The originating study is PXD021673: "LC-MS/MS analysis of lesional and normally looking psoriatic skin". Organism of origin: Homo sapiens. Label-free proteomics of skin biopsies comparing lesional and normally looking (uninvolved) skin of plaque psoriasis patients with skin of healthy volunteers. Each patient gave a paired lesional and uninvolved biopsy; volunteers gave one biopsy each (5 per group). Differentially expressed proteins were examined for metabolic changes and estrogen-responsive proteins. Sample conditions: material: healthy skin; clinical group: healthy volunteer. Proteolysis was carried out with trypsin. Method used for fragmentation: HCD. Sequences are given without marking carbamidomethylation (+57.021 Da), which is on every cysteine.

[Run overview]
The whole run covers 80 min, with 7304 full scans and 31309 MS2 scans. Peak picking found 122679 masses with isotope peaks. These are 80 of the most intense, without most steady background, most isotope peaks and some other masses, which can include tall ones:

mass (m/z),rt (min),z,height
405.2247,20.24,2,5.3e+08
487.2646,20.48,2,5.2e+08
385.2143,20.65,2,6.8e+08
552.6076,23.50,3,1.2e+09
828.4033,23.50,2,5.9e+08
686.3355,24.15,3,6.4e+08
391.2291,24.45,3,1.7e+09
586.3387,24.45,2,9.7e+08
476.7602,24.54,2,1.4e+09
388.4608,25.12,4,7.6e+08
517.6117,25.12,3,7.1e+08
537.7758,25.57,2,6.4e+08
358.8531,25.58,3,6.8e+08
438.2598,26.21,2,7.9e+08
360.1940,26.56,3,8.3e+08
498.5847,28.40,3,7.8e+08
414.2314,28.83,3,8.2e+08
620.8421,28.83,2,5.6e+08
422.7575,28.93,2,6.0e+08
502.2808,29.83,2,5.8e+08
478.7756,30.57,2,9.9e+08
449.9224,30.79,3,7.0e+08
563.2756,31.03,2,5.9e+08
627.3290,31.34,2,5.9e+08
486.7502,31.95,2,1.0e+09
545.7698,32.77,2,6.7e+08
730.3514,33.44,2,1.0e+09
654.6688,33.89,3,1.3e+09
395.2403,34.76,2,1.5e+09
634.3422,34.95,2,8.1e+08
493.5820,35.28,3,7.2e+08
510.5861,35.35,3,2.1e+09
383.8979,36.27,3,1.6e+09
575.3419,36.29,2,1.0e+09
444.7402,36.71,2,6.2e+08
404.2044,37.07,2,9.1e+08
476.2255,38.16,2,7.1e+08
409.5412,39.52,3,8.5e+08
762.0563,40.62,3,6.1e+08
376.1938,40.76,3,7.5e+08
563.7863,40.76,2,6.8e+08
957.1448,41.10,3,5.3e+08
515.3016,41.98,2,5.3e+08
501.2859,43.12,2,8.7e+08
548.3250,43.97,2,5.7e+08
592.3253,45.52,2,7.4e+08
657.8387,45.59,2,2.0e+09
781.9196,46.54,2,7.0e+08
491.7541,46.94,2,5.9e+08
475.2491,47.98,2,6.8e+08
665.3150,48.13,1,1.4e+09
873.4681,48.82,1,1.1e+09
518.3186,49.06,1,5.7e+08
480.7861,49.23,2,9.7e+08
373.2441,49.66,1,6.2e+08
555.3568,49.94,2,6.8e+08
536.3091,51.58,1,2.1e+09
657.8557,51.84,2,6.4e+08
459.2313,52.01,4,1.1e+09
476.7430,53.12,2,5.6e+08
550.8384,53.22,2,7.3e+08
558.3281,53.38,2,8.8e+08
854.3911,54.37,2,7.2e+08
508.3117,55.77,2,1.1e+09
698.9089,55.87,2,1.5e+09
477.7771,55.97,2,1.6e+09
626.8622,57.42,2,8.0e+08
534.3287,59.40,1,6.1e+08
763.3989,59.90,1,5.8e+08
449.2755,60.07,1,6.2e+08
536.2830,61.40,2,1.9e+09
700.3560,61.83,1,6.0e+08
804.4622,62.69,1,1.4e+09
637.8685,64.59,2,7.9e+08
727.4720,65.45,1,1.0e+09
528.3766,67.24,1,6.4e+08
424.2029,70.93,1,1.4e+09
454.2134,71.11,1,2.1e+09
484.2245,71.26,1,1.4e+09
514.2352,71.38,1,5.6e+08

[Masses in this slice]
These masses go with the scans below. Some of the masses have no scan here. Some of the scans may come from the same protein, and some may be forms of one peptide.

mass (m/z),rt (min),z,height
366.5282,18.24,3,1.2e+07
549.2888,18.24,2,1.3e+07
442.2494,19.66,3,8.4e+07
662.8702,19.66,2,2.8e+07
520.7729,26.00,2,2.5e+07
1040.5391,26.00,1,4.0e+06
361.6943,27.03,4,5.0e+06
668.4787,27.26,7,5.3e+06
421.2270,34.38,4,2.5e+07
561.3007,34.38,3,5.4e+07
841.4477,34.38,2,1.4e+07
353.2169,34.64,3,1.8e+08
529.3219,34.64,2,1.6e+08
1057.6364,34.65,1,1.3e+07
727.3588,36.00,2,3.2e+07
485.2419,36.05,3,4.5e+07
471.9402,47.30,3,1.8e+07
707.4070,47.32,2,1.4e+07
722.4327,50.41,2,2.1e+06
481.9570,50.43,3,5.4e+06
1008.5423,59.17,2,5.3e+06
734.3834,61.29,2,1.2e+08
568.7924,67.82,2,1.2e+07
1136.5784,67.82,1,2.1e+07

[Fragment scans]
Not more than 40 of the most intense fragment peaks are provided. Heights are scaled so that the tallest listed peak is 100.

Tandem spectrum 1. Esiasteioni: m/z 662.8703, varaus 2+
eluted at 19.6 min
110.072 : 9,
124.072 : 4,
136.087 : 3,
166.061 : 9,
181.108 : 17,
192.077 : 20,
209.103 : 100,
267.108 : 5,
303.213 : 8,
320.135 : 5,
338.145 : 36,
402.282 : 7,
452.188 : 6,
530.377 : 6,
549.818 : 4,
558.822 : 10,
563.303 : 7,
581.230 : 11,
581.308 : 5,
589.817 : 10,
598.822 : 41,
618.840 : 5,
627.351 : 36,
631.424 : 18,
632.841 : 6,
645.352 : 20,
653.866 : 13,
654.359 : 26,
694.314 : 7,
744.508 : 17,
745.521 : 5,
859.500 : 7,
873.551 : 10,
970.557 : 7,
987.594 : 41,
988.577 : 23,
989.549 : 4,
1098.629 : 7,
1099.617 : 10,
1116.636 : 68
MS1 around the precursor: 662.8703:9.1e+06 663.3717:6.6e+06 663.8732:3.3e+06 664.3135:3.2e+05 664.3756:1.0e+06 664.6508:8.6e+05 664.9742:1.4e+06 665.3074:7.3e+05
Likeliest peptide: AHENEITKVRK, 99%
Peak annotations:
110.072 : 9 <H immonium>,
124.072 : 4 <none>,
136.087 : 3 <none>,
166.061 : 9 <none>,
181.108 : 17 <a2>,
192.077 : 20 <none>,
209.103 : 100 <b2>,
267.108 : 5 <internal-HE>,
303.213 : 8 <y2>,
320.135 : 5 <b3-H2O>,
338.145 : 36 <b3>,
402.282 : 7 <y3>,
452.188 : 6 <b4>,
530.377 : 6 <y4>,
549.818 : 4 <y9-H2O++>,
558.822 : 10 <y9++>,
563.303 : 7 <none>,
581.230 : 11 <b5>,
581.308 : 5 <b10-NH3++>,
589.817 : 10 <b10++>,
598.822 : 41 <none>,
618.840 : 5 <y10-NH3++>,
627.351 : 36 <y10++>,
631.424 : 18 <y5>,
632.841 : 6 <none>,
645.352 : 20 <none>,
653.866 : 13 <p-H2O++>,
654.359 : 26 <p-NH3++>,
694.314 : 7 <b6>,
744.508 : 17 <y6>,
745.521 : 5 <none>,
859.500 : 7 <none>,
873.551 : 10 <y7>,
970.557 : 7 <none>,
987.594 : 41 <y8>,
988.577 : 23 <none>,
989.549 : 4 <none>,
1098.629 : 7 <y9-H2O>,
1099.617 : 10 <y9-NH3>,
1116.636 : 68 <y9>

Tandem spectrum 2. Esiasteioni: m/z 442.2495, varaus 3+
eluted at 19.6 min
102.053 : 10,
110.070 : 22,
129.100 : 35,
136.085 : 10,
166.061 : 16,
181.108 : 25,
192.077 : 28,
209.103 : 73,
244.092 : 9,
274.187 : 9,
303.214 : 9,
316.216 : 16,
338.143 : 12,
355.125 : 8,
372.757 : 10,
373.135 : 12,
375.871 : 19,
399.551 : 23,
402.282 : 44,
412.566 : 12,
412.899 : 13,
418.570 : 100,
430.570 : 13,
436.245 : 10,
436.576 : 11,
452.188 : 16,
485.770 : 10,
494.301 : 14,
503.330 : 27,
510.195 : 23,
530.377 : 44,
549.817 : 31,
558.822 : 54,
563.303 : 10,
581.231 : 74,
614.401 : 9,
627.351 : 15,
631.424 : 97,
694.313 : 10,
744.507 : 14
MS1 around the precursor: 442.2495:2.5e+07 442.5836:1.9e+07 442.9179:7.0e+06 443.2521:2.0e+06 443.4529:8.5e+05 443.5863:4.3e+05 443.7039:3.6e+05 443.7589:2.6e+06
The same neutral mass as scan 1, at another charge and at about the same time. The peaks in common include scan 1's b6, y2, y3, y4, y5, y6, y9++ and y10++.
Likeliest peptide: AHENEITKVRK, 99%
Peak annotations:
102.053 : 10 <E immonium>,
110.070 : 22 <H immonium>,
129.100 : 35 <none>,
136.085 : 10 <none>,
166.061 : 16 <none>,
181.108 : 25 <a2>,
192.077 : 28 <none>,
209.103 : 73 <b2>,
244.092 : 9 <internal-EN>,
274.187 : 9 <none>,
303.214 : 9 <y2>,
316.216 : 16 <y5++>,
338.143 : 12 <b3>,
355.125 : 8 <internal-ENE-H2O>,
372.757 : 10 <y6++>,
373.135 : 12 <internal-ENE>,
375.871 : 19 <none>,
399.551 : 23 <none>,
402.282 : 44 <y3>,
412.566 : 12 <none>,
412.899 : 13 <none>,
418.570 : 100 <y10+++>,
430.570 : 13 <none>,
436.245 : 10 <p-H2O+++>,
436.576 : 11 <p-NH3+++>,
452.188 : 16 <b4>,
485.770 : 10 <none>,
494.301 : 14 <y8++>,
503.330 : 27 <none>,
510.195 : 23 <internal-HENE>,
530.377 : 44 <y4>,
549.817 : 31 <y9-H2O++>,
558.822 : 54 <y9++>,
563.303 : 10 <none>,
581.231 : 74 <b5>,
614.401 : 9 <y5-NH3>,
627.351 : 15 <y10++>,
631.424 : 97 <y5>,
694.313 : 10 <b6>,
744.507 : 14 <y6>

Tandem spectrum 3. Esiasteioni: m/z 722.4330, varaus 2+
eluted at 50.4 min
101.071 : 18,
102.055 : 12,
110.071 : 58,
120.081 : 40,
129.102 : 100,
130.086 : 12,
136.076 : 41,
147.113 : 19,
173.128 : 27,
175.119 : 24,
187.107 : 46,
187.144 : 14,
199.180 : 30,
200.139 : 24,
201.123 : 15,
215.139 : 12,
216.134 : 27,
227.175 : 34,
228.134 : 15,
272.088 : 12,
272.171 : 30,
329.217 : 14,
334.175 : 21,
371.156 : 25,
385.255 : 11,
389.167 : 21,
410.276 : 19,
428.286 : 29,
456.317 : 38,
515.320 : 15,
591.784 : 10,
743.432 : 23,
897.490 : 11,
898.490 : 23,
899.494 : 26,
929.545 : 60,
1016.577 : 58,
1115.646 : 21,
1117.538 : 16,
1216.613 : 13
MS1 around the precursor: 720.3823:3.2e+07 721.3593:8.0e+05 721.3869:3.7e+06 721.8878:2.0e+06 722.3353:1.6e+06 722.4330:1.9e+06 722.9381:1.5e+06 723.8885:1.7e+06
Likeliest peptide: ISKVSPGAFTPLVK, 90%
Peak annotations:
101.071 : 18 <none>,
102.055 : 12 <none>,
110.071 : 58 <none>,
120.081 : 40 <F immonium>,
129.102 : 100 <y1-H2O>,
130.086 : 12 <y1-NH3>,
136.076 : 41 <none>,
147.113 : 19 <y1>,
173.128 : 27 <a2>,
175.119 : 24 <none>,
187.107 : 46 <none>,
187.144 : 14 <none>,
199.180 : 30 <none>,
200.139 : 24 <none>,
201.123 : 15 <b2>,
215.139 : 12 <none>,
216.134 : 27 <none>,
227.175 : 34 <none>,
228.134 : 15 <none>,
272.088 : 12 <none>,
272.171 : 30 <none>,
329.217 : 14 <b3>,
334.175 : 21 <none>,
371.156 : 25 <none>,
385.255 : 11 <none>,
389.167 : 21 <none>,
410.276 : 19 <b4-H2O>,
428.286 : 29 <b4>,
456.317 : 38 <y4>,
515.320 : 15 <b5>,
591.784 : 10 <none>,
743.432 : 23 <none>,
897.490 : 11 <none>,
898.490 : 23 <none>,
899.494 : 26 <none>,
929.545 : 60 <y9>,
1016.577 : 58 <y10>,
1115.646 : 21 <y11>,
1117.538 : 16 <none>,
1216.613 : 13 <none>

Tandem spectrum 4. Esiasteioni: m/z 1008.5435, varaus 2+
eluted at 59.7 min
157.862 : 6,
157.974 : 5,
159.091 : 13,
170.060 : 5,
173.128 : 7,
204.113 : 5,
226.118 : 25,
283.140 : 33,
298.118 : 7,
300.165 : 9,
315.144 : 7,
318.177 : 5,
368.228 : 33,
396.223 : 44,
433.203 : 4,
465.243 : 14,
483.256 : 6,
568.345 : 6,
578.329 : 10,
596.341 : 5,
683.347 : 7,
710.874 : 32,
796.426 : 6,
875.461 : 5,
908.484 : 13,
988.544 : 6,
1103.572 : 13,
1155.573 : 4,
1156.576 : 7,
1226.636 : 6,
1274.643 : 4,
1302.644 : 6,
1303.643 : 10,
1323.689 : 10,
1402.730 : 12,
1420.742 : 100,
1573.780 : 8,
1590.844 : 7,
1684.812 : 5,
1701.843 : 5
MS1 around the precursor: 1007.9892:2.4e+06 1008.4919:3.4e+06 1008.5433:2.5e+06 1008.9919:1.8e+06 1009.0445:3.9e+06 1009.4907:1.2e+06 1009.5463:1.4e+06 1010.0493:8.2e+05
Likeliest peptide: SIPQGLPPSLTELHLDGNK, 99%
Peak annotations:
157.862 : 6 <none>,
157.974 : 5 <none>,
159.091 : 13 <none>,
170.060 : 5 <none>,
173.128 : 7 <a2>,
204.113 : 5 <none>,
226.118 : 25 <internal-PQ>,
283.140 : 33 <internal-PQG>,
298.118 : 7 <none>,
300.165 : 9 <y3-H2O>,
315.144 : 7 <none>,
318.177 : 5 <y3>,
368.228 : 33 <none>,
396.223 : 44 <internal-IPQG>,
433.203 : 4 <y4>,
465.243 : 14 <b5-H2O>,
483.256 : 6 <b5>,
568.345 : 6 <a6>,
578.329 : 10 <b6-H2O>,
596.341 : 5 <b6>,
683.347 : 7 <y6>,
710.874 : 32 <y13++>,
796.426 : 6 <y7>,
875.461 : 5 <none>,
908.484 : 13 <y17++>,
988.544 : 6 <none>,
1103.572 : 13 <none>,
1155.573 : 4 <none>,
1156.576 : 7 <none>,
1226.636 : 6 <y11>,
1274.643 : 4 <none>,
1302.644 : 6 <none>,
1303.643 : 10 <none>,
1323.689 : 10 <y12>,
1402.730 : 12 <y13-H2O>,
1420.742 : 100 <y13>,
1573.780 : 8 <none>,
1590.844 : 7 <y15>,
1684.812 : 5 <none>,
1701.843 : 5 <none>

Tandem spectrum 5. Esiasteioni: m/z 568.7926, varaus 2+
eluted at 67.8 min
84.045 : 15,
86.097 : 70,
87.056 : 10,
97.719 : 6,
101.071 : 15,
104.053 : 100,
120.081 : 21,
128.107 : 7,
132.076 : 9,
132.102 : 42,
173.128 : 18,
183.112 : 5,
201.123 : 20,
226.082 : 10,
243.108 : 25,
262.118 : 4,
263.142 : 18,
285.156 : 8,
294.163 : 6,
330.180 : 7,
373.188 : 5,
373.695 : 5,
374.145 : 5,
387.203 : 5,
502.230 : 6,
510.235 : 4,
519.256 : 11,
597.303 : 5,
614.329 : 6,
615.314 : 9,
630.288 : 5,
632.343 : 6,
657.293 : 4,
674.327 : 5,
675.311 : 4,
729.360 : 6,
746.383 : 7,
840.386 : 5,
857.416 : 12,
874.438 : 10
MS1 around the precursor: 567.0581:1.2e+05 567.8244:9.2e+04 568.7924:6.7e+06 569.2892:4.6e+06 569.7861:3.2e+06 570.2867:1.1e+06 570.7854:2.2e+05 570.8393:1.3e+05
Likeliest peptide: VTFNGLNQMI, 99%
Peak annotations:
84.045 : 15 <Q-NH3 immonium>,
86.097 : 70 <L/I immonium>,
87.056 : 10 <N immonium>,
97.719 : 6 <none>,
101.071 : 15 <Q immonium>,
104.053 : 100 <M immonium>,
120.081 : 21 <F immonium>,
128.107 : 7 <none>,
132.076 : 9 <none>,
132.102 : 42 <y1>,
173.128 : 18 <a2>,
183.112 : 5 <b2-H2O>,
201.123 : 20 <b2>,
226.082 : 10 <none>,
243.108 : 25 <internal-NQ>,
262.118 : 4 <internal-FN>,
263.142 : 18 <y2>,
285.156 : 8 <internal-NGL>,
294.163 : 6 <none>,
330.180 : 7 <b3-H2O>,
373.188 : 5 <y3-H2O>,
373.695 : 5 <none>,
374.145 : 5 <none>,
387.203 : 5 <none>,
502.230 : 6 <b5-NH3>,
510.235 : 4 <none>,
519.256 : 11 <b5>,
597.303 : 5 <none>,
614.329 : 6 <b6-H2O>,
615.314 : 9 <b6-NH3>,
630.288 : 5 <none>,
632.343 : 6 <b6>,
657.293 : 4 <none>,
674.327 : 5 <none>,
675.311 : 4 <none>,
729.360 : 6 <b7-NH3>,
746.383 : 7 <b7>,
840.386 : 5 <none>,
857.416 : 12 <b8-NH3>,
874.438 : 10 <b8>

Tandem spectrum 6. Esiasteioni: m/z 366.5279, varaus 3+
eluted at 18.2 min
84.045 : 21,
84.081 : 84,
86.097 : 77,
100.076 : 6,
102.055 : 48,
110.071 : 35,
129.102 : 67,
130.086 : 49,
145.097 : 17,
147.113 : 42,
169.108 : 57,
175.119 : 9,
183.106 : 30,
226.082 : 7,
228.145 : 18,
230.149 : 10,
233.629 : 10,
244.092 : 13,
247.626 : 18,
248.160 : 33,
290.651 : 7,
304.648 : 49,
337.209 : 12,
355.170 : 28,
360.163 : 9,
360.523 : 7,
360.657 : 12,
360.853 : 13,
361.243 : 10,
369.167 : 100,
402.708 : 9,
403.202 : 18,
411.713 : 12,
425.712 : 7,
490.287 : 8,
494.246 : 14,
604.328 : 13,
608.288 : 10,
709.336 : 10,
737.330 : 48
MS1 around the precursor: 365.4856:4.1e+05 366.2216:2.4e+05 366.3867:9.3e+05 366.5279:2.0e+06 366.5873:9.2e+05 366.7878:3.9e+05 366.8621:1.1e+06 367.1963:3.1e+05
Likeliest peptide: RAHENEITK, 99%
Peak annotations:
84.045 : 21 <E-H2O immonium>,
84.081 : 84 <K-NH3 immonium>,
86.097 : 77 <L/I immonium>,
100.076 : 6 <none>,
102.055 : 48 <E immonium>,
110.071 : 35 <H immonium>,
129.102 : 67 <y1-H2O>,
130.086 : 49 <y1-NH3>,
145.097 : 17 <none>,
147.113 : 42 <y1>,
169.108 : 57 <none>,
175.119 : 9 <none>,
183.106 : 30 <b3++>,
226.082 : 7 <internal-EN-H2O>,
228.145 : 18 <b2>,
230.149 : 10 <y2-H2O>,
233.629 : 10 <none>,
244.092 : 13 <internal-EN>,
247.626 : 18 <b4++>,
248.160 : 33 <y2>,
290.651 : 7 <none>,
304.648 : 49 <b5++>,
337.209 : 12 <a3>,
355.170 : 28 <none>,
360.163 : 9 <b6-H2O++>,
360.523 : 7 <p-H2O+++>,
360.657 : 12 <b6-NH3++>,
360.853 : 13 <p-NH3+++>,
361.243 : 10 <y3>,
369.167 : 100 <b6++>,
402.708 : 9 <none>,
403.202 : 18 <none>,
411.713 : 12 <none>,
425.712 : 7 <b7++>,
490.287 : 8 <y4>,
494.246 : 14 <b4>,
604.328 : 13 <y5>,
608.288 : 10 <b5>,
709.336 : 10 <a6>,
737.330 : 48 <b6>

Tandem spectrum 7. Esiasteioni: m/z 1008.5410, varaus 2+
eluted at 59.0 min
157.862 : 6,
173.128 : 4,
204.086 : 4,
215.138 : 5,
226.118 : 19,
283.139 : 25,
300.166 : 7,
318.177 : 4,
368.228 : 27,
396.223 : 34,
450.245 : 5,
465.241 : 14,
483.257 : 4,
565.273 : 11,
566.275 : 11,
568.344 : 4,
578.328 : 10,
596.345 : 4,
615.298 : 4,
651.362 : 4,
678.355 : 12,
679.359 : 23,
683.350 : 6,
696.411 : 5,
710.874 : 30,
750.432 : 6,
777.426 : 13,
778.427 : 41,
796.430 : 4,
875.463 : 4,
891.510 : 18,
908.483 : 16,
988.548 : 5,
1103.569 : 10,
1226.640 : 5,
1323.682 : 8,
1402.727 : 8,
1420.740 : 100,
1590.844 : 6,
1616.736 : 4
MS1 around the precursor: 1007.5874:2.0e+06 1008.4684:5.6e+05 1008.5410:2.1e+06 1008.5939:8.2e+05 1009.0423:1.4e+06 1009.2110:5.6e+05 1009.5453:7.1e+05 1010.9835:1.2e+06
The same precursor as scan 4. Shared peaks include scan 4's y6, y7, y11, y12, y13, y13++, y15 and y17++.
Likeliest peptide: SIPQGLPPSLTELHLDGNK, 99%
Peak annotations:
157.862 : 6 <none>,
173.128 : 4 <a2>,
204.086 : 4 <none>,
215.138 : 5 <internal-LT>,
226.118 : 19 <internal-PQ>,
283.139 : 25 <internal-PQG>,
300.166 : 7 <y3-H2O>,
318.177 : 4 <y3>,
368.228 : 27 <none>,
396.223 : 34 <internal-IPQG>,
450.245 : 5 <none>,
465.241 : 14 <b5-H2O>,
483.257 : 4 <b5>,
565.273 : 11 <none>,
566.275 : 11 <none>,
568.344 : 4 <a6>,
578.328 : 10 <b6-H2O>,
596.345 : 4 <b6>,
615.298 : 4 <none>,
651.362 : 4 <none>,
678.355 : 12 <none>,
679.359 : 23 <none>,
683.350 : 6 <y6>,
696.411 : 5 <none>,
710.874 : 30 <y13++>,
750.432 : 6 <none>,
777.426 : 13 <none>,
778.427 : 41 <y7-H2O>,
796.430 : 4 <y7>,
875.463 : 4 <none>,
891.510 : 18 <none>,
908.483 : 16 <y17++>,
988.548 : 5 <none>,
1103.569 : 10 <none>,
1226.640 : 5 <y11>,
1323.682 : 8 <y12>,
1402.727 : 8 <y13-H2O>,
1420.740 : 100 <y13>,
1590.844 : 6 <y15>,
1616.736 : 4 <none>

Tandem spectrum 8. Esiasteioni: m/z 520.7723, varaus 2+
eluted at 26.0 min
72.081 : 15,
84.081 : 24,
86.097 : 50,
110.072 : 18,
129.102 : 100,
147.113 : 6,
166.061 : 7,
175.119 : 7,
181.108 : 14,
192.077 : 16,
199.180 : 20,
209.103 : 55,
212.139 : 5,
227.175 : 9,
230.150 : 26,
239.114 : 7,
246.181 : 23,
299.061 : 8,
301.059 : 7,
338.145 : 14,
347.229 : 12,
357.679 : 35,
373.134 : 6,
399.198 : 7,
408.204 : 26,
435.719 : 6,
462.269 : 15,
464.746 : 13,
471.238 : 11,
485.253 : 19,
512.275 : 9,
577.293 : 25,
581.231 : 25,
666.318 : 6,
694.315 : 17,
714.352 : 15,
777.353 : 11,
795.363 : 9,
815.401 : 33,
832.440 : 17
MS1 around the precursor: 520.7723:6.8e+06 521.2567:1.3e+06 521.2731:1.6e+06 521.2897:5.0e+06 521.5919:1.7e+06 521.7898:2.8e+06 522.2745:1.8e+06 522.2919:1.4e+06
Relative to scan 1, the neutral mass is about 284.20 Da lighter. Shared peaks include scan 1's b2, b3, b5 and b6. Shifted by that mass, divided by the ion's charge: scan 1's y4 to 246.181 (y2 here), y5 to 347.229 (y3 here), y9 to 832.440 (y7 here), y10++ to 485.253 (y8++ here).
Likeliest peptide: AHENEITKV, 99%
Peak annotations:
72.081 : 15 <V immonium>,
84.081 : 24 <K-NH3 immonium>,
86.097 : 50 <L/I immonium>,
110.072 : 18 <H immonium>,
129.102 : 100 <none>,
147.113 : 6 <none>,
166.061 : 7 <none>,
175.119 : 7 <none>,
181.108 : 14 <a2>,
192.077 : 16 <none>,
199.180 : 20 <none>,
209.103 : 55 <b2>,
212.139 : 5 <internal-TK-H2O>,
227.175 : 9 <none>,
230.150 : 26 <internal-TK>,
239.114 : 7 <none>,
246.181 : 23 <y2>,
299.061 : 8 <none>,
301.059 : 7 <none>,
338.145 : 14 <b3>,
347.229 : 12 <y3>,
357.679 : 35 <none>,
373.134 : 6 <internal-ENE>,
399.198 : 7 <none>,
408.204 : 26 <none>,
435.719 : 6 <none>,
462.269 : 15 <none>,
464.746 : 13 <none>,
471.238 : 11 <none>,
485.253 : 19 <y8++>,
512.275 : 9 <none>,
577.293 : 25 <none>,
581.231 : 25 <b5>,
666.318 : 6 <a6>,
694.315 : 17 <b6>,
714.352 : 15 <none>,
777.353 : 11 <b7-H2O>,
795.363 : 9 <b7>,
815.401 : 33 <none>,
832.440 : 17 <y7>

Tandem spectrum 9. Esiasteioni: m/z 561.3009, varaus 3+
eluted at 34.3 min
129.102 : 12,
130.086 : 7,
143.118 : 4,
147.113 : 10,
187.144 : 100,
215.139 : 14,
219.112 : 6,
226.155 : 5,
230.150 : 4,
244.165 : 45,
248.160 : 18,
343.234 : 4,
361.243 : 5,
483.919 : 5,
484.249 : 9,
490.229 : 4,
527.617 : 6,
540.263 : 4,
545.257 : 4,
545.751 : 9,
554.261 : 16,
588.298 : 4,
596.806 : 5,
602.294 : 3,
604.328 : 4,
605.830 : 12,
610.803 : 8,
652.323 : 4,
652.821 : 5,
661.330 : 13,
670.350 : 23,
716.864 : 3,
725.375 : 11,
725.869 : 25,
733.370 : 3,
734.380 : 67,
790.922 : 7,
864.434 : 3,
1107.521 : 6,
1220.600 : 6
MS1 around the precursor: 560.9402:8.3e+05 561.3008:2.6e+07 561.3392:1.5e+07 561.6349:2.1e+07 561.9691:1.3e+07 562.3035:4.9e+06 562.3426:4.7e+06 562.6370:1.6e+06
Compared with scan 6, this peptide measures about 584.32 Da heavier. The peaks in common include that scan's y1, y2, y3 and y5. Moved by the same mass, divided by the ion's charge: that scan's b5++ to 596.806 (b10++ here), b6++ to 661.330 (b11++ here).
Likeliest peptide: TLQELRAHENEITK, 99%
Peak annotations:
129.102 : 12 <y1-H2O>,
130.086 : 7 <y1-NH3>,
143.118 : 4 <none>,
147.113 : 10 <y1>,
187.144 : 100 <a2>,
215.139 : 14 <b2>,
219.112 : 6 <none>,
226.155 : 5 <none>,
230.150 : 4 <y2-H2O>,
244.165 : 45 <none>,
248.160 : 18 <y2>,
343.234 : 4 <y3-H2O>,
361.243 : 5 <y3>,
483.919 : 5 <none>,
484.249 : 9 <none>,
490.229 : 4 <none>,
527.617 : 6 <y13+++>,
540.263 : 4 <none>,
545.257 : 4 <none>,
545.751 : 9 <none>,
554.261 : 16 <none>,
588.298 : 4 <b10-NH3++>,
596.806 : 5 <b10++>,
602.294 : 3 <none>,
604.328 : 4 <y5>,
605.830 : 12 <y10++>,
610.803 : 8 <none>,
652.323 : 4 <b11-H2O++>,
652.821 : 5 <b11-H2O++ iso1>,
661.330 : 13 <b11++>,
670.350 : 23 <y11++>,
716.864 : 3 <none>,
725.375 : 11 <y12-H2O++>,
725.869 : 25 <y12-NH3++>,
733.370 : 3 <y6>,
734.380 : 67 <y12++>,
790.922 : 7 <y13++>,
864.434 : 3 <none>,
1107.521 : 6 <none>,
1220.600 : 6 <none>

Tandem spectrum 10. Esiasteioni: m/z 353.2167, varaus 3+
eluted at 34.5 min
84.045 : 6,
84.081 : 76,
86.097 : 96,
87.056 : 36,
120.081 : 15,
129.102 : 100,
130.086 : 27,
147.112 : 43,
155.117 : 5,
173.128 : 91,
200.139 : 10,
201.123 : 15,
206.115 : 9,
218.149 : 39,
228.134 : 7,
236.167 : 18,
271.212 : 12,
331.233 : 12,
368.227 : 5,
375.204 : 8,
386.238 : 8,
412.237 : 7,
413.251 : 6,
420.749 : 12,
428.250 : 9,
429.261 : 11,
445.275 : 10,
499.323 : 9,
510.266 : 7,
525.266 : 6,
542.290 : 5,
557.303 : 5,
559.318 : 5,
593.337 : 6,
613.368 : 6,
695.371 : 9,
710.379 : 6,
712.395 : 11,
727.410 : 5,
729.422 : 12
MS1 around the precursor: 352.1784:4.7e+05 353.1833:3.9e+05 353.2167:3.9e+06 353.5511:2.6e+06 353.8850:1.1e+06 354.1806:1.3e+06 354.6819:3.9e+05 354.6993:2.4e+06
Likeliest peptide: SLKGLNNLAK, 99%
Peak annotations:
84.045 : 6 <none>,
84.081 : 76 <K-NH3 immonium>,
86.097 : 96 <L/I immonium>,
87.056 : 36 <N immonium>,
120.081 : 15 <none>,
129.102 : 100 <y1-H2O>,
130.086 : 27 <y1-NH3>,
147.112 : 43 <y1>,
155.117 : 5 <none>,
173.128 : 91 <a2>,
200.139 : 10 <y2-H2O>,
201.123 : 15 <b2>,
206.115 : 9 <none>,
218.149 : 39 <y2>,
228.134 : 7 <internal-LN>,
236.167 : 18 <none>,
271.212 : 12 <none>,
331.233 : 12 <y3>,
368.227 : 5 <b4-H2O>,
375.204 : 8 <none>,
386.238 : 8 <b4>,
412.237 : 7 <b8-NH3++>,
413.251 : 6 <internal-KGLN>,
420.749 : 12 <b8++>,
428.250 : 9 <y4-NH3>,
429.261 : 11 <y8++>,
445.275 : 10 <y4>,
499.323 : 9 <b5>,
510.266 : 7 <none>,
525.266 : 6 <none>,
542.290 : 5 <y5-NH3>,
557.303 : 5 <none>,
559.318 : 5 <y5>,
593.337 : 6 <none>,
613.368 : 6 <b6>,
695.371 : 9 <none>,
710.379 : 6 <b7-NH3>,
712.395 : 11 <y7-NH3>,
727.410 : 5 <b7>,
729.422 : 12 <y7>

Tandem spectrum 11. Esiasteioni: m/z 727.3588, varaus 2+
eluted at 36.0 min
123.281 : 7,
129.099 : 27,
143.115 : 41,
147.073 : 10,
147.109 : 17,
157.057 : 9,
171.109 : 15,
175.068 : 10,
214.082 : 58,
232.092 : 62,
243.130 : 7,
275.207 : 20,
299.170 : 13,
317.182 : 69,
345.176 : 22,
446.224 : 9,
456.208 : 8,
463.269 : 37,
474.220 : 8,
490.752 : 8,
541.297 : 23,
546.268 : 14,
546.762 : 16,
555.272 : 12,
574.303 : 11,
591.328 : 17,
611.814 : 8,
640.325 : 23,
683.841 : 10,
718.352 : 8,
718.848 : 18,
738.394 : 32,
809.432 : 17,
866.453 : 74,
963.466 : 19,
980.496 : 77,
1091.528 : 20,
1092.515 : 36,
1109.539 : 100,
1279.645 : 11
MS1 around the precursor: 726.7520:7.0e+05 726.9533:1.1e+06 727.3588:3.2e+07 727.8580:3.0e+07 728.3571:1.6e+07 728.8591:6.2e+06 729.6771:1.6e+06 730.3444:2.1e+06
Likeliest peptide: SSGIENGAFQGMKK, 99%
Peak annotations:
123.281 : 7 <none>,
129.099 : 27 <none>,
143.115 : 41 <none>,
147.073 : 10 <none>,
147.109 : 17 <none>,
157.057 : 9 <none>,
171.109 : 15 <none>,
175.068 : 10 <none>,
214.082 : 58 <b3-H2O>,
232.092 : 62 <b3>,
243.130 : 7 <none>,
275.207 : 20 <y2>,
299.170 : 13 <none>,
317.182 : 69 <a4>,
345.176 : 22 <b4>,
446.224 : 9 <a5>,
456.208 : 8 <b5-H2O>,
463.269 : 37 <y4>,
474.220 : 8 <b5>,
490.752 : 8 <y9++>,
541.297 : 23 <none>,
546.268 : 14 <y10-H2O++>,
546.762 : 16 <y10-NH3++>,
555.272 : 12 <y10++>,
574.303 : 11 <y5-NH3>,
591.328 : 17 <y5>,
611.814 : 8 <y11++>,
640.325 : 23 <y12++>,
683.841 : 10 <y13++>,
718.352 : 8 <p-H2O++>,
718.848 : 18 <p-NH3++>,
738.394 : 32 <y6>,
809.432 : 17 <y7>,
866.453 : 74 <y8>,
963.466 : 19 <y9-NH3>,
980.496 : 77 <y9>,
1091.528 : 20 <y10-H2O>,
1092.515 : 36 <y10-NH3>,
1109.539 : 100 <y10>,
1279.645 : 11 <y12>

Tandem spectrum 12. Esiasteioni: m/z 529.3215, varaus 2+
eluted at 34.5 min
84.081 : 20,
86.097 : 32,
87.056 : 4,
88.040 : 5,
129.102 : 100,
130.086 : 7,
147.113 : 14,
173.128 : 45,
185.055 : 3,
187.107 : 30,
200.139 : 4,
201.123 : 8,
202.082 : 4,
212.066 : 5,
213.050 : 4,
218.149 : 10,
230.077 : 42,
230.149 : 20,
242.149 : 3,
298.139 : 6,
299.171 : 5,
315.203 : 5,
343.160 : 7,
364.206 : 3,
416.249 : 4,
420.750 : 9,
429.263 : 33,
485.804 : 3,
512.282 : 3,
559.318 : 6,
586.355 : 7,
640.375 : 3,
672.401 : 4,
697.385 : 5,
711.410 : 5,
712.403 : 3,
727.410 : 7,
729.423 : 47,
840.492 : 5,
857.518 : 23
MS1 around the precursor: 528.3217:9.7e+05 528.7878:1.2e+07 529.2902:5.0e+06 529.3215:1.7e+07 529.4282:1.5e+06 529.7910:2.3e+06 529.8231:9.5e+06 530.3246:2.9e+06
Same neutral mass as scan 10, in a different charge state and at about the same time. The peaks in common include that scan's b2, b7, b8++, y1, y2, y5, y7 and y8++.
Likeliest peptide: SLKGLNNLAK, 99%
Peak annotations:
84.081 : 20 <K-NH3 immonium>,
86.097 : 32 <L/I immonium>,
87.056 : 4 <N immonium>,
88.040 : 5 <none>,
129.102 : 100 <y1-H2O>,
130.086 : 7 <y1-NH3>,
147.113 : 14 <y1>,
173.128 : 45 <a2>,
185.055 : 3 <none>,
187.107 : 30 <none>,
200.139 : 4 <y2-H2O>,
201.123 : 8 <b2>,
202.082 : 4 <none>,
212.066 : 5 <none>,
213.050 : 4 <none>,
218.149 : 10 <y2>,
230.077 : 42 <none>,
230.149 : 20 <none>,
242.149 : 3 <none>,
298.139 : 6 <none>,
299.171 : 5 <internal-NLA>,
315.203 : 5 <none>,
343.160 : 7 <none>,
364.206 : 3 <b7++>,
416.249 : 4 <none>,
420.750 : 9 <b8++>,
429.263 : 33 <y8++>,
485.804 : 3 <y9++>,
512.282 : 3 <none>,
559.318 : 6 <y5>,
586.355 : 7 <none>,
640.375 : 3 <none>,
672.401 : 4 <y6>,
697.385 : 5 <none>,
711.410 : 5 <none>,
712.403 : 3 <y7-NH3>,
727.410 : 7 <b7>,
729.423 : 47 <y7>,
840.492 : 5 <b8>,
857.518 : 23 <y8>

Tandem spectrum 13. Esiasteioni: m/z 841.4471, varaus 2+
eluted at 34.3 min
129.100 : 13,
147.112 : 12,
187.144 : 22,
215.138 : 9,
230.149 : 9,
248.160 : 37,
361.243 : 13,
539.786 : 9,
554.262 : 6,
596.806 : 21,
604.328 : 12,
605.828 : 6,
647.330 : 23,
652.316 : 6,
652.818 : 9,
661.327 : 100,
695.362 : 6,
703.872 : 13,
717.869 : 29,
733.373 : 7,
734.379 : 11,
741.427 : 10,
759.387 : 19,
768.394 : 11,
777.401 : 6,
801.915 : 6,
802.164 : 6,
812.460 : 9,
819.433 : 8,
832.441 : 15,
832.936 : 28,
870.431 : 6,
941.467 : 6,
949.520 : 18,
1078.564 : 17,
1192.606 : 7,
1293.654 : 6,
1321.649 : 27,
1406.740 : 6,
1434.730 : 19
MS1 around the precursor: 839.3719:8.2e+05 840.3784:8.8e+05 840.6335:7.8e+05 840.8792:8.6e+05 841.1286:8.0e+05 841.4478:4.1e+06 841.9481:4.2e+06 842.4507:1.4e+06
The same neutral mass as scan 9, at another charge and at about the same time. Recurring here: that scan's b11++, y1, y2, y3, y5, y6, y10++ and y12++.
Likeliest peptide: TLQELRAHENEITK, 99%
Peak annotations:
129.100 : 13 <none>,
147.112 : 12 <y1>,
187.144 : 22 <a2>,
215.138 : 9 <b2>,
230.149 : 9 <y2-H2O>,
248.160 : 37 <y2>,
361.243 : 13 <y3>,
539.786 : 9 <b9++>,
554.262 : 6 <none>,
596.806 : 21 <b10++>,
604.328 : 12 <y5>,
605.828 : 6 <y10++>,
647.330 : 23 <none>,
652.316 : 6 <b11-H2O++>,
652.818 : 9 <b11-NH3++>,
661.327 : 100 <b11++>,
695.362 : 6 <none>,
703.872 : 13 <none>,
717.869 : 29 <b12++>,
733.373 : 7 <y6>,
734.379 : 11 <y12++>,
741.427 : 10 <b6>,
759.387 : 19 <b13-H2O++>,
768.394 : 11 <b13++>,
777.401 : 6 <none>,
801.915 : 6 <none>,
802.164 : 6 <none>,
812.460 : 9 <b7>,
819.433 : 8 <none>,
832.441 : 15 <p-H2O++>,
832.936 : 28 <p-NH3++>,
870.431 : 6 <y7>,
941.467 : 6 <y8>,
949.520 : 18 <b8>,
1078.564 : 17 <b9>,
1192.606 : 7 <b10>,
1293.654 : 6 <a11>,
1321.649 : 27 <b11>,
1406.740 : 6 <a12>,
1434.730 : 19 <b12>

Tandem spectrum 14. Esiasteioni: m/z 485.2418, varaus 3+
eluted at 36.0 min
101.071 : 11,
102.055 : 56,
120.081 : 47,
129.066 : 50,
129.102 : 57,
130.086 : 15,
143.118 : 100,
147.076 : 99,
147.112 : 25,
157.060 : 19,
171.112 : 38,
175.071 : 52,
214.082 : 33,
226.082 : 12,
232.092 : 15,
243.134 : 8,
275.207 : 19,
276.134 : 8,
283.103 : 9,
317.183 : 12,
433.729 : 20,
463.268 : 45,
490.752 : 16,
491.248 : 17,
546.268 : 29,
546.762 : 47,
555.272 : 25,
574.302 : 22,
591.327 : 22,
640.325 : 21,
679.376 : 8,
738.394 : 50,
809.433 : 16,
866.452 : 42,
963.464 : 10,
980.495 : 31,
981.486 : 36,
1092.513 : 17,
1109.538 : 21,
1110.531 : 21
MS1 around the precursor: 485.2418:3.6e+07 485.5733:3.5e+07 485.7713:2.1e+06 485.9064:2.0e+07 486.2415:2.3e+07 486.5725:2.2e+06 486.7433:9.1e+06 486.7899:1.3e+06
Same neutral mass as scan 11, at another charge and at about the same time. Recurring here: that scan's y6, y7, y8, y9, y9++, y10, y10++ and y12++.
Likeliest peptide: SSGIENGAFQGMKK, 99%
Peak annotations:
101.071 : 11 <Q immonium>,
102.055 : 56 <E immonium>,
120.081 : 47 <F immonium>,
129.066 : 50 <internal-GA>,
129.102 : 57 <y1-H2O>,
130.086 : 15 <y1-NH3>,
143.118 : 100 <internal-GI-CO>,
147.076 : 99 <a2>,
147.112 : 25 <y1>,
157.060 : 19 <b2-H2O>,
171.112 : 38 <internal-GI>,
175.071 : 52 <b2>,
214.082 : 33 <b3-H2O>,
226.082 : 12 <none>,
232.092 : 15 <b3>,
243.134 : 8 <internal-IE>,
275.207 : 19 <y2>,
276.134 : 8 <internal-FQ>,
283.103 : 9 <none>,
317.183 : 12 <none>,
433.729 : 20 <y8++>,
463.268 : 45 <y4>,
490.752 : 16 <y9++>,
491.248 : 17 <none>,
546.268 : 29 <y10-H2O++>,
546.762 : 47 <y10-NH3++>,
555.272 : 25 <y10++>,
574.302 : 22 <y5-NH3>,
591.327 : 22 <y5>,
640.325 : 21 <y12++>,
679.376 : 8 <none>,
738.394 : 50 <y6>,
809.433 : 16 <y7>,
866.452 : 42 <y8>,
963.464 : 10 <y9-NH3>,
980.495 : 31 <y9>,
981.486 : 36 <none>,
1092.513 : 17 <y10-NH3>,
1109.538 : 21 <y10>,
1110.531 : 21 <y10 iso1>

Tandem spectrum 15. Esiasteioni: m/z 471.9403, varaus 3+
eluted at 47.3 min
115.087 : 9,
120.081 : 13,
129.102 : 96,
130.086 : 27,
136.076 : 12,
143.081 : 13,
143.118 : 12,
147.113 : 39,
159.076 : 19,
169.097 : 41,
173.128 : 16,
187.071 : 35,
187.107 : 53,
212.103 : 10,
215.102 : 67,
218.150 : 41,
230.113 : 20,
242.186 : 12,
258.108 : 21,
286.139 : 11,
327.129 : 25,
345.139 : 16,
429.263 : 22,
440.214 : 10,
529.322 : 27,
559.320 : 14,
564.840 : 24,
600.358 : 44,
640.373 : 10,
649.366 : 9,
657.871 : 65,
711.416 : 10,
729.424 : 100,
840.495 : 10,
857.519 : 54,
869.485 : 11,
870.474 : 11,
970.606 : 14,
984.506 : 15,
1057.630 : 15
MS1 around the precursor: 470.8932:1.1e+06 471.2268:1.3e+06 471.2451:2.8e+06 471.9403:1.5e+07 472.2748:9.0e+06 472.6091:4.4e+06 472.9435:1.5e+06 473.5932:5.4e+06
Compared with scan 12, this peptide measures about 356.17 Da heavier. The peaks in common include scan 12's y1, y2, y5, y7, y8 and y8++.
Likeliest peptide: VDAASLKGLNNLAK, 99%
Peak annotations:
115.087 : 9 <internal-AA-CO>,
120.081 : 13 <none>,
129.102 : 96 <y1-H2O>,
130.086 : 27 <y1-NH3>,
136.076 : 12 <none>,
143.081 : 13 <internal-AA>,
143.118 : 12 <none>,
147.113 : 39 <y1>,
159.076 : 19 <internal-AS>,
169.097 : 41 <none>,
173.128 : 16 <none>,
187.071 : 35 <internal-DA>,
187.107 : 53 <a2>,
212.103 : 10 <internal-AAS-H2O>,
215.102 : 67 <b2>,
218.150 : 41 <y2>,
230.113 : 20 <internal-AAS>,
242.186 : 12 <internal-LK>,
258.108 : 21 <internal-DAA>,
286.139 : 11 <b3>,
327.129 : 25 <none>,
345.139 : 16 <internal-DAAS>,
429.263 : 22 <y8++>,
440.214 : 10 <none>,
529.322 : 27 <y10++>,
559.320 : 14 <y5>,
564.840 : 24 <y11++>,
600.358 : 44 <y12++>,
640.373 : 10 <none>,
649.366 : 9 <none>,
657.871 : 65 <y13++>,
711.416 : 10 <none>,
729.424 : 100 <y7>,
840.495 : 10 <y8-NH3>,
857.519 : 54 <y8>,
869.485 : 11 <none>,
870.474 : 11 <none>,
970.606 : 14 <y9>,
984.506 : 15 <none>,
1057.630 : 15 <y10>

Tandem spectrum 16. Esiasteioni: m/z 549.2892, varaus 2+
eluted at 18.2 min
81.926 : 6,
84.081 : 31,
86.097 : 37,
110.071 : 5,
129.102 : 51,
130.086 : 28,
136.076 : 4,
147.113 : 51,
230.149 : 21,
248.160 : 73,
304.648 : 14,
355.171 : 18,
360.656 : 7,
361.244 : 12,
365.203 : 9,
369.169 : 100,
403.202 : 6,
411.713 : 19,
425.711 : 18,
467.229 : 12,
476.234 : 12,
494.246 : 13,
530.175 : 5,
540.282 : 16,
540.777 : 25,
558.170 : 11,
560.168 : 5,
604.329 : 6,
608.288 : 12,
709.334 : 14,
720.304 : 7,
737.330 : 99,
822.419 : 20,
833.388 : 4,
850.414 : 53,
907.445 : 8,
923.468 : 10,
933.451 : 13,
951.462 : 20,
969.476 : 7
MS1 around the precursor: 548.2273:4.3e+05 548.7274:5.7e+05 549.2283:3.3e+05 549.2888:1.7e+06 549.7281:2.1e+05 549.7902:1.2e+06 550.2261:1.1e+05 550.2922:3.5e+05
The same neutral mass as scan 6, at another charge and at about the same time. Recurring here: scan 6's b5++, b6, b6++, b7++, y1, y2, y3 and y5.
Likeliest peptide: RAHENEITK, 99%
Peak annotations:
81.926 : 6 <none>,
84.081 : 31 <K-NH3 immonium>,
86.097 : 37 <L/I immonium>,
110.071 : 5 <H immonium>,
129.102 : 51 <y1-H2O>,
130.086 : 28 <y1-NH3>,
136.076 : 4 <none>,
147.113 : 51 <y1>,
230.149 : 21 <y2-H2O>,
248.160 : 73 <y2>,
304.648 : 14 <b5++>,
355.171 : 18 <none>,
360.656 : 7 <b6-NH3++>,
361.244 : 12 <y3>,
365.203 : 9 <b3>,
369.169 : 100 <b6++>,
403.202 : 6 <none>,
411.713 : 19 <none>,
425.711 : 18 <b7++>,
467.229 : 12 <b8-H2O++>,
476.234 : 12 <b8++>,
494.246 : 13 <b4>,
530.175 : 5 <none>,
540.282 : 16 <p-H2O++>,
540.777 : 25 <p-NH3++>,
558.170 : 11 <none>,
560.168 : 5 <none>,
604.329 : 6 <y5>,
608.288 : 12 <b5>,
709.334 : 14 <a6>,
720.304 : 7 <b6-NH3>,
737.330 : 99 <b6>,
822.419 : 20 <a7>,
833.388 : 4 <b7-NH3>,
850.414 : 53 <b7>,
907.445 : 8 <none>,
923.468 : 10 <a8>,
933.451 : 13 <b8-H2O>,
951.462 : 20 <b8>,
969.476 : 7 <none>

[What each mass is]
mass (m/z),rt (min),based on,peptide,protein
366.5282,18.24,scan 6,RAHENEITK,DCN
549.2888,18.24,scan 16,RAHENEITK,DCN
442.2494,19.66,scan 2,AHENEITKVRK,DCN
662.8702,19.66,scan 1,AHENEITKVRK,DCN
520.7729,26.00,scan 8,AHENEITKV,DCN
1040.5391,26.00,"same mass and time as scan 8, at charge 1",AHENEITKV,DCN
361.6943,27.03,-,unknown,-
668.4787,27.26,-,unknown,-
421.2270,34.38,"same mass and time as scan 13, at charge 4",TLQELRAHENEITK,DCN
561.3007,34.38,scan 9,TLQELRAHENEITK,DCN
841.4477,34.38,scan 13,TLQELRAHENEITK,DCN
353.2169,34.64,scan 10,SLKGLNNLAK,DCN
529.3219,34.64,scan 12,SLKGLNNLAK,DCN
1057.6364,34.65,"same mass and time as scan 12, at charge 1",SLKGLNNLAK,DCN
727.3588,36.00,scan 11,SSGIENGAFQGMKK,DCN
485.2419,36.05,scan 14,SSGIENGAFQGMKK,DCN
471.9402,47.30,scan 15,VDAASLKGLNNLAK,DCN
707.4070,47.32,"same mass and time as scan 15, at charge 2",VDAASLKGLNNLAK,DCN
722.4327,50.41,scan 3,ISKVSPGAFTPLVK,DCN
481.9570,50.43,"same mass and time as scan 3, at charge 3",ISKVSPGAFTPLVK,DCN
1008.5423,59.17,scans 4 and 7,SIPQGLPPSLTELHLDGNK,DCN
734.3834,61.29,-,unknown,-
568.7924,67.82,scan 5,VTFNGLNQMI,DCN
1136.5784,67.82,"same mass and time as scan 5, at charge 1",VTFNGLNQMI,DCN

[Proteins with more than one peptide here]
- Scans 1, 2, 3, 4, 5, 6, 7, 8, 9, 10, 11, 12, 13, 14, 15 and 16: 10 peptides of Decorin (DCN, P07585). These scans cover residues 117-130, 151-177, 188-201, 214-232 and 236-249 of its 359 residues.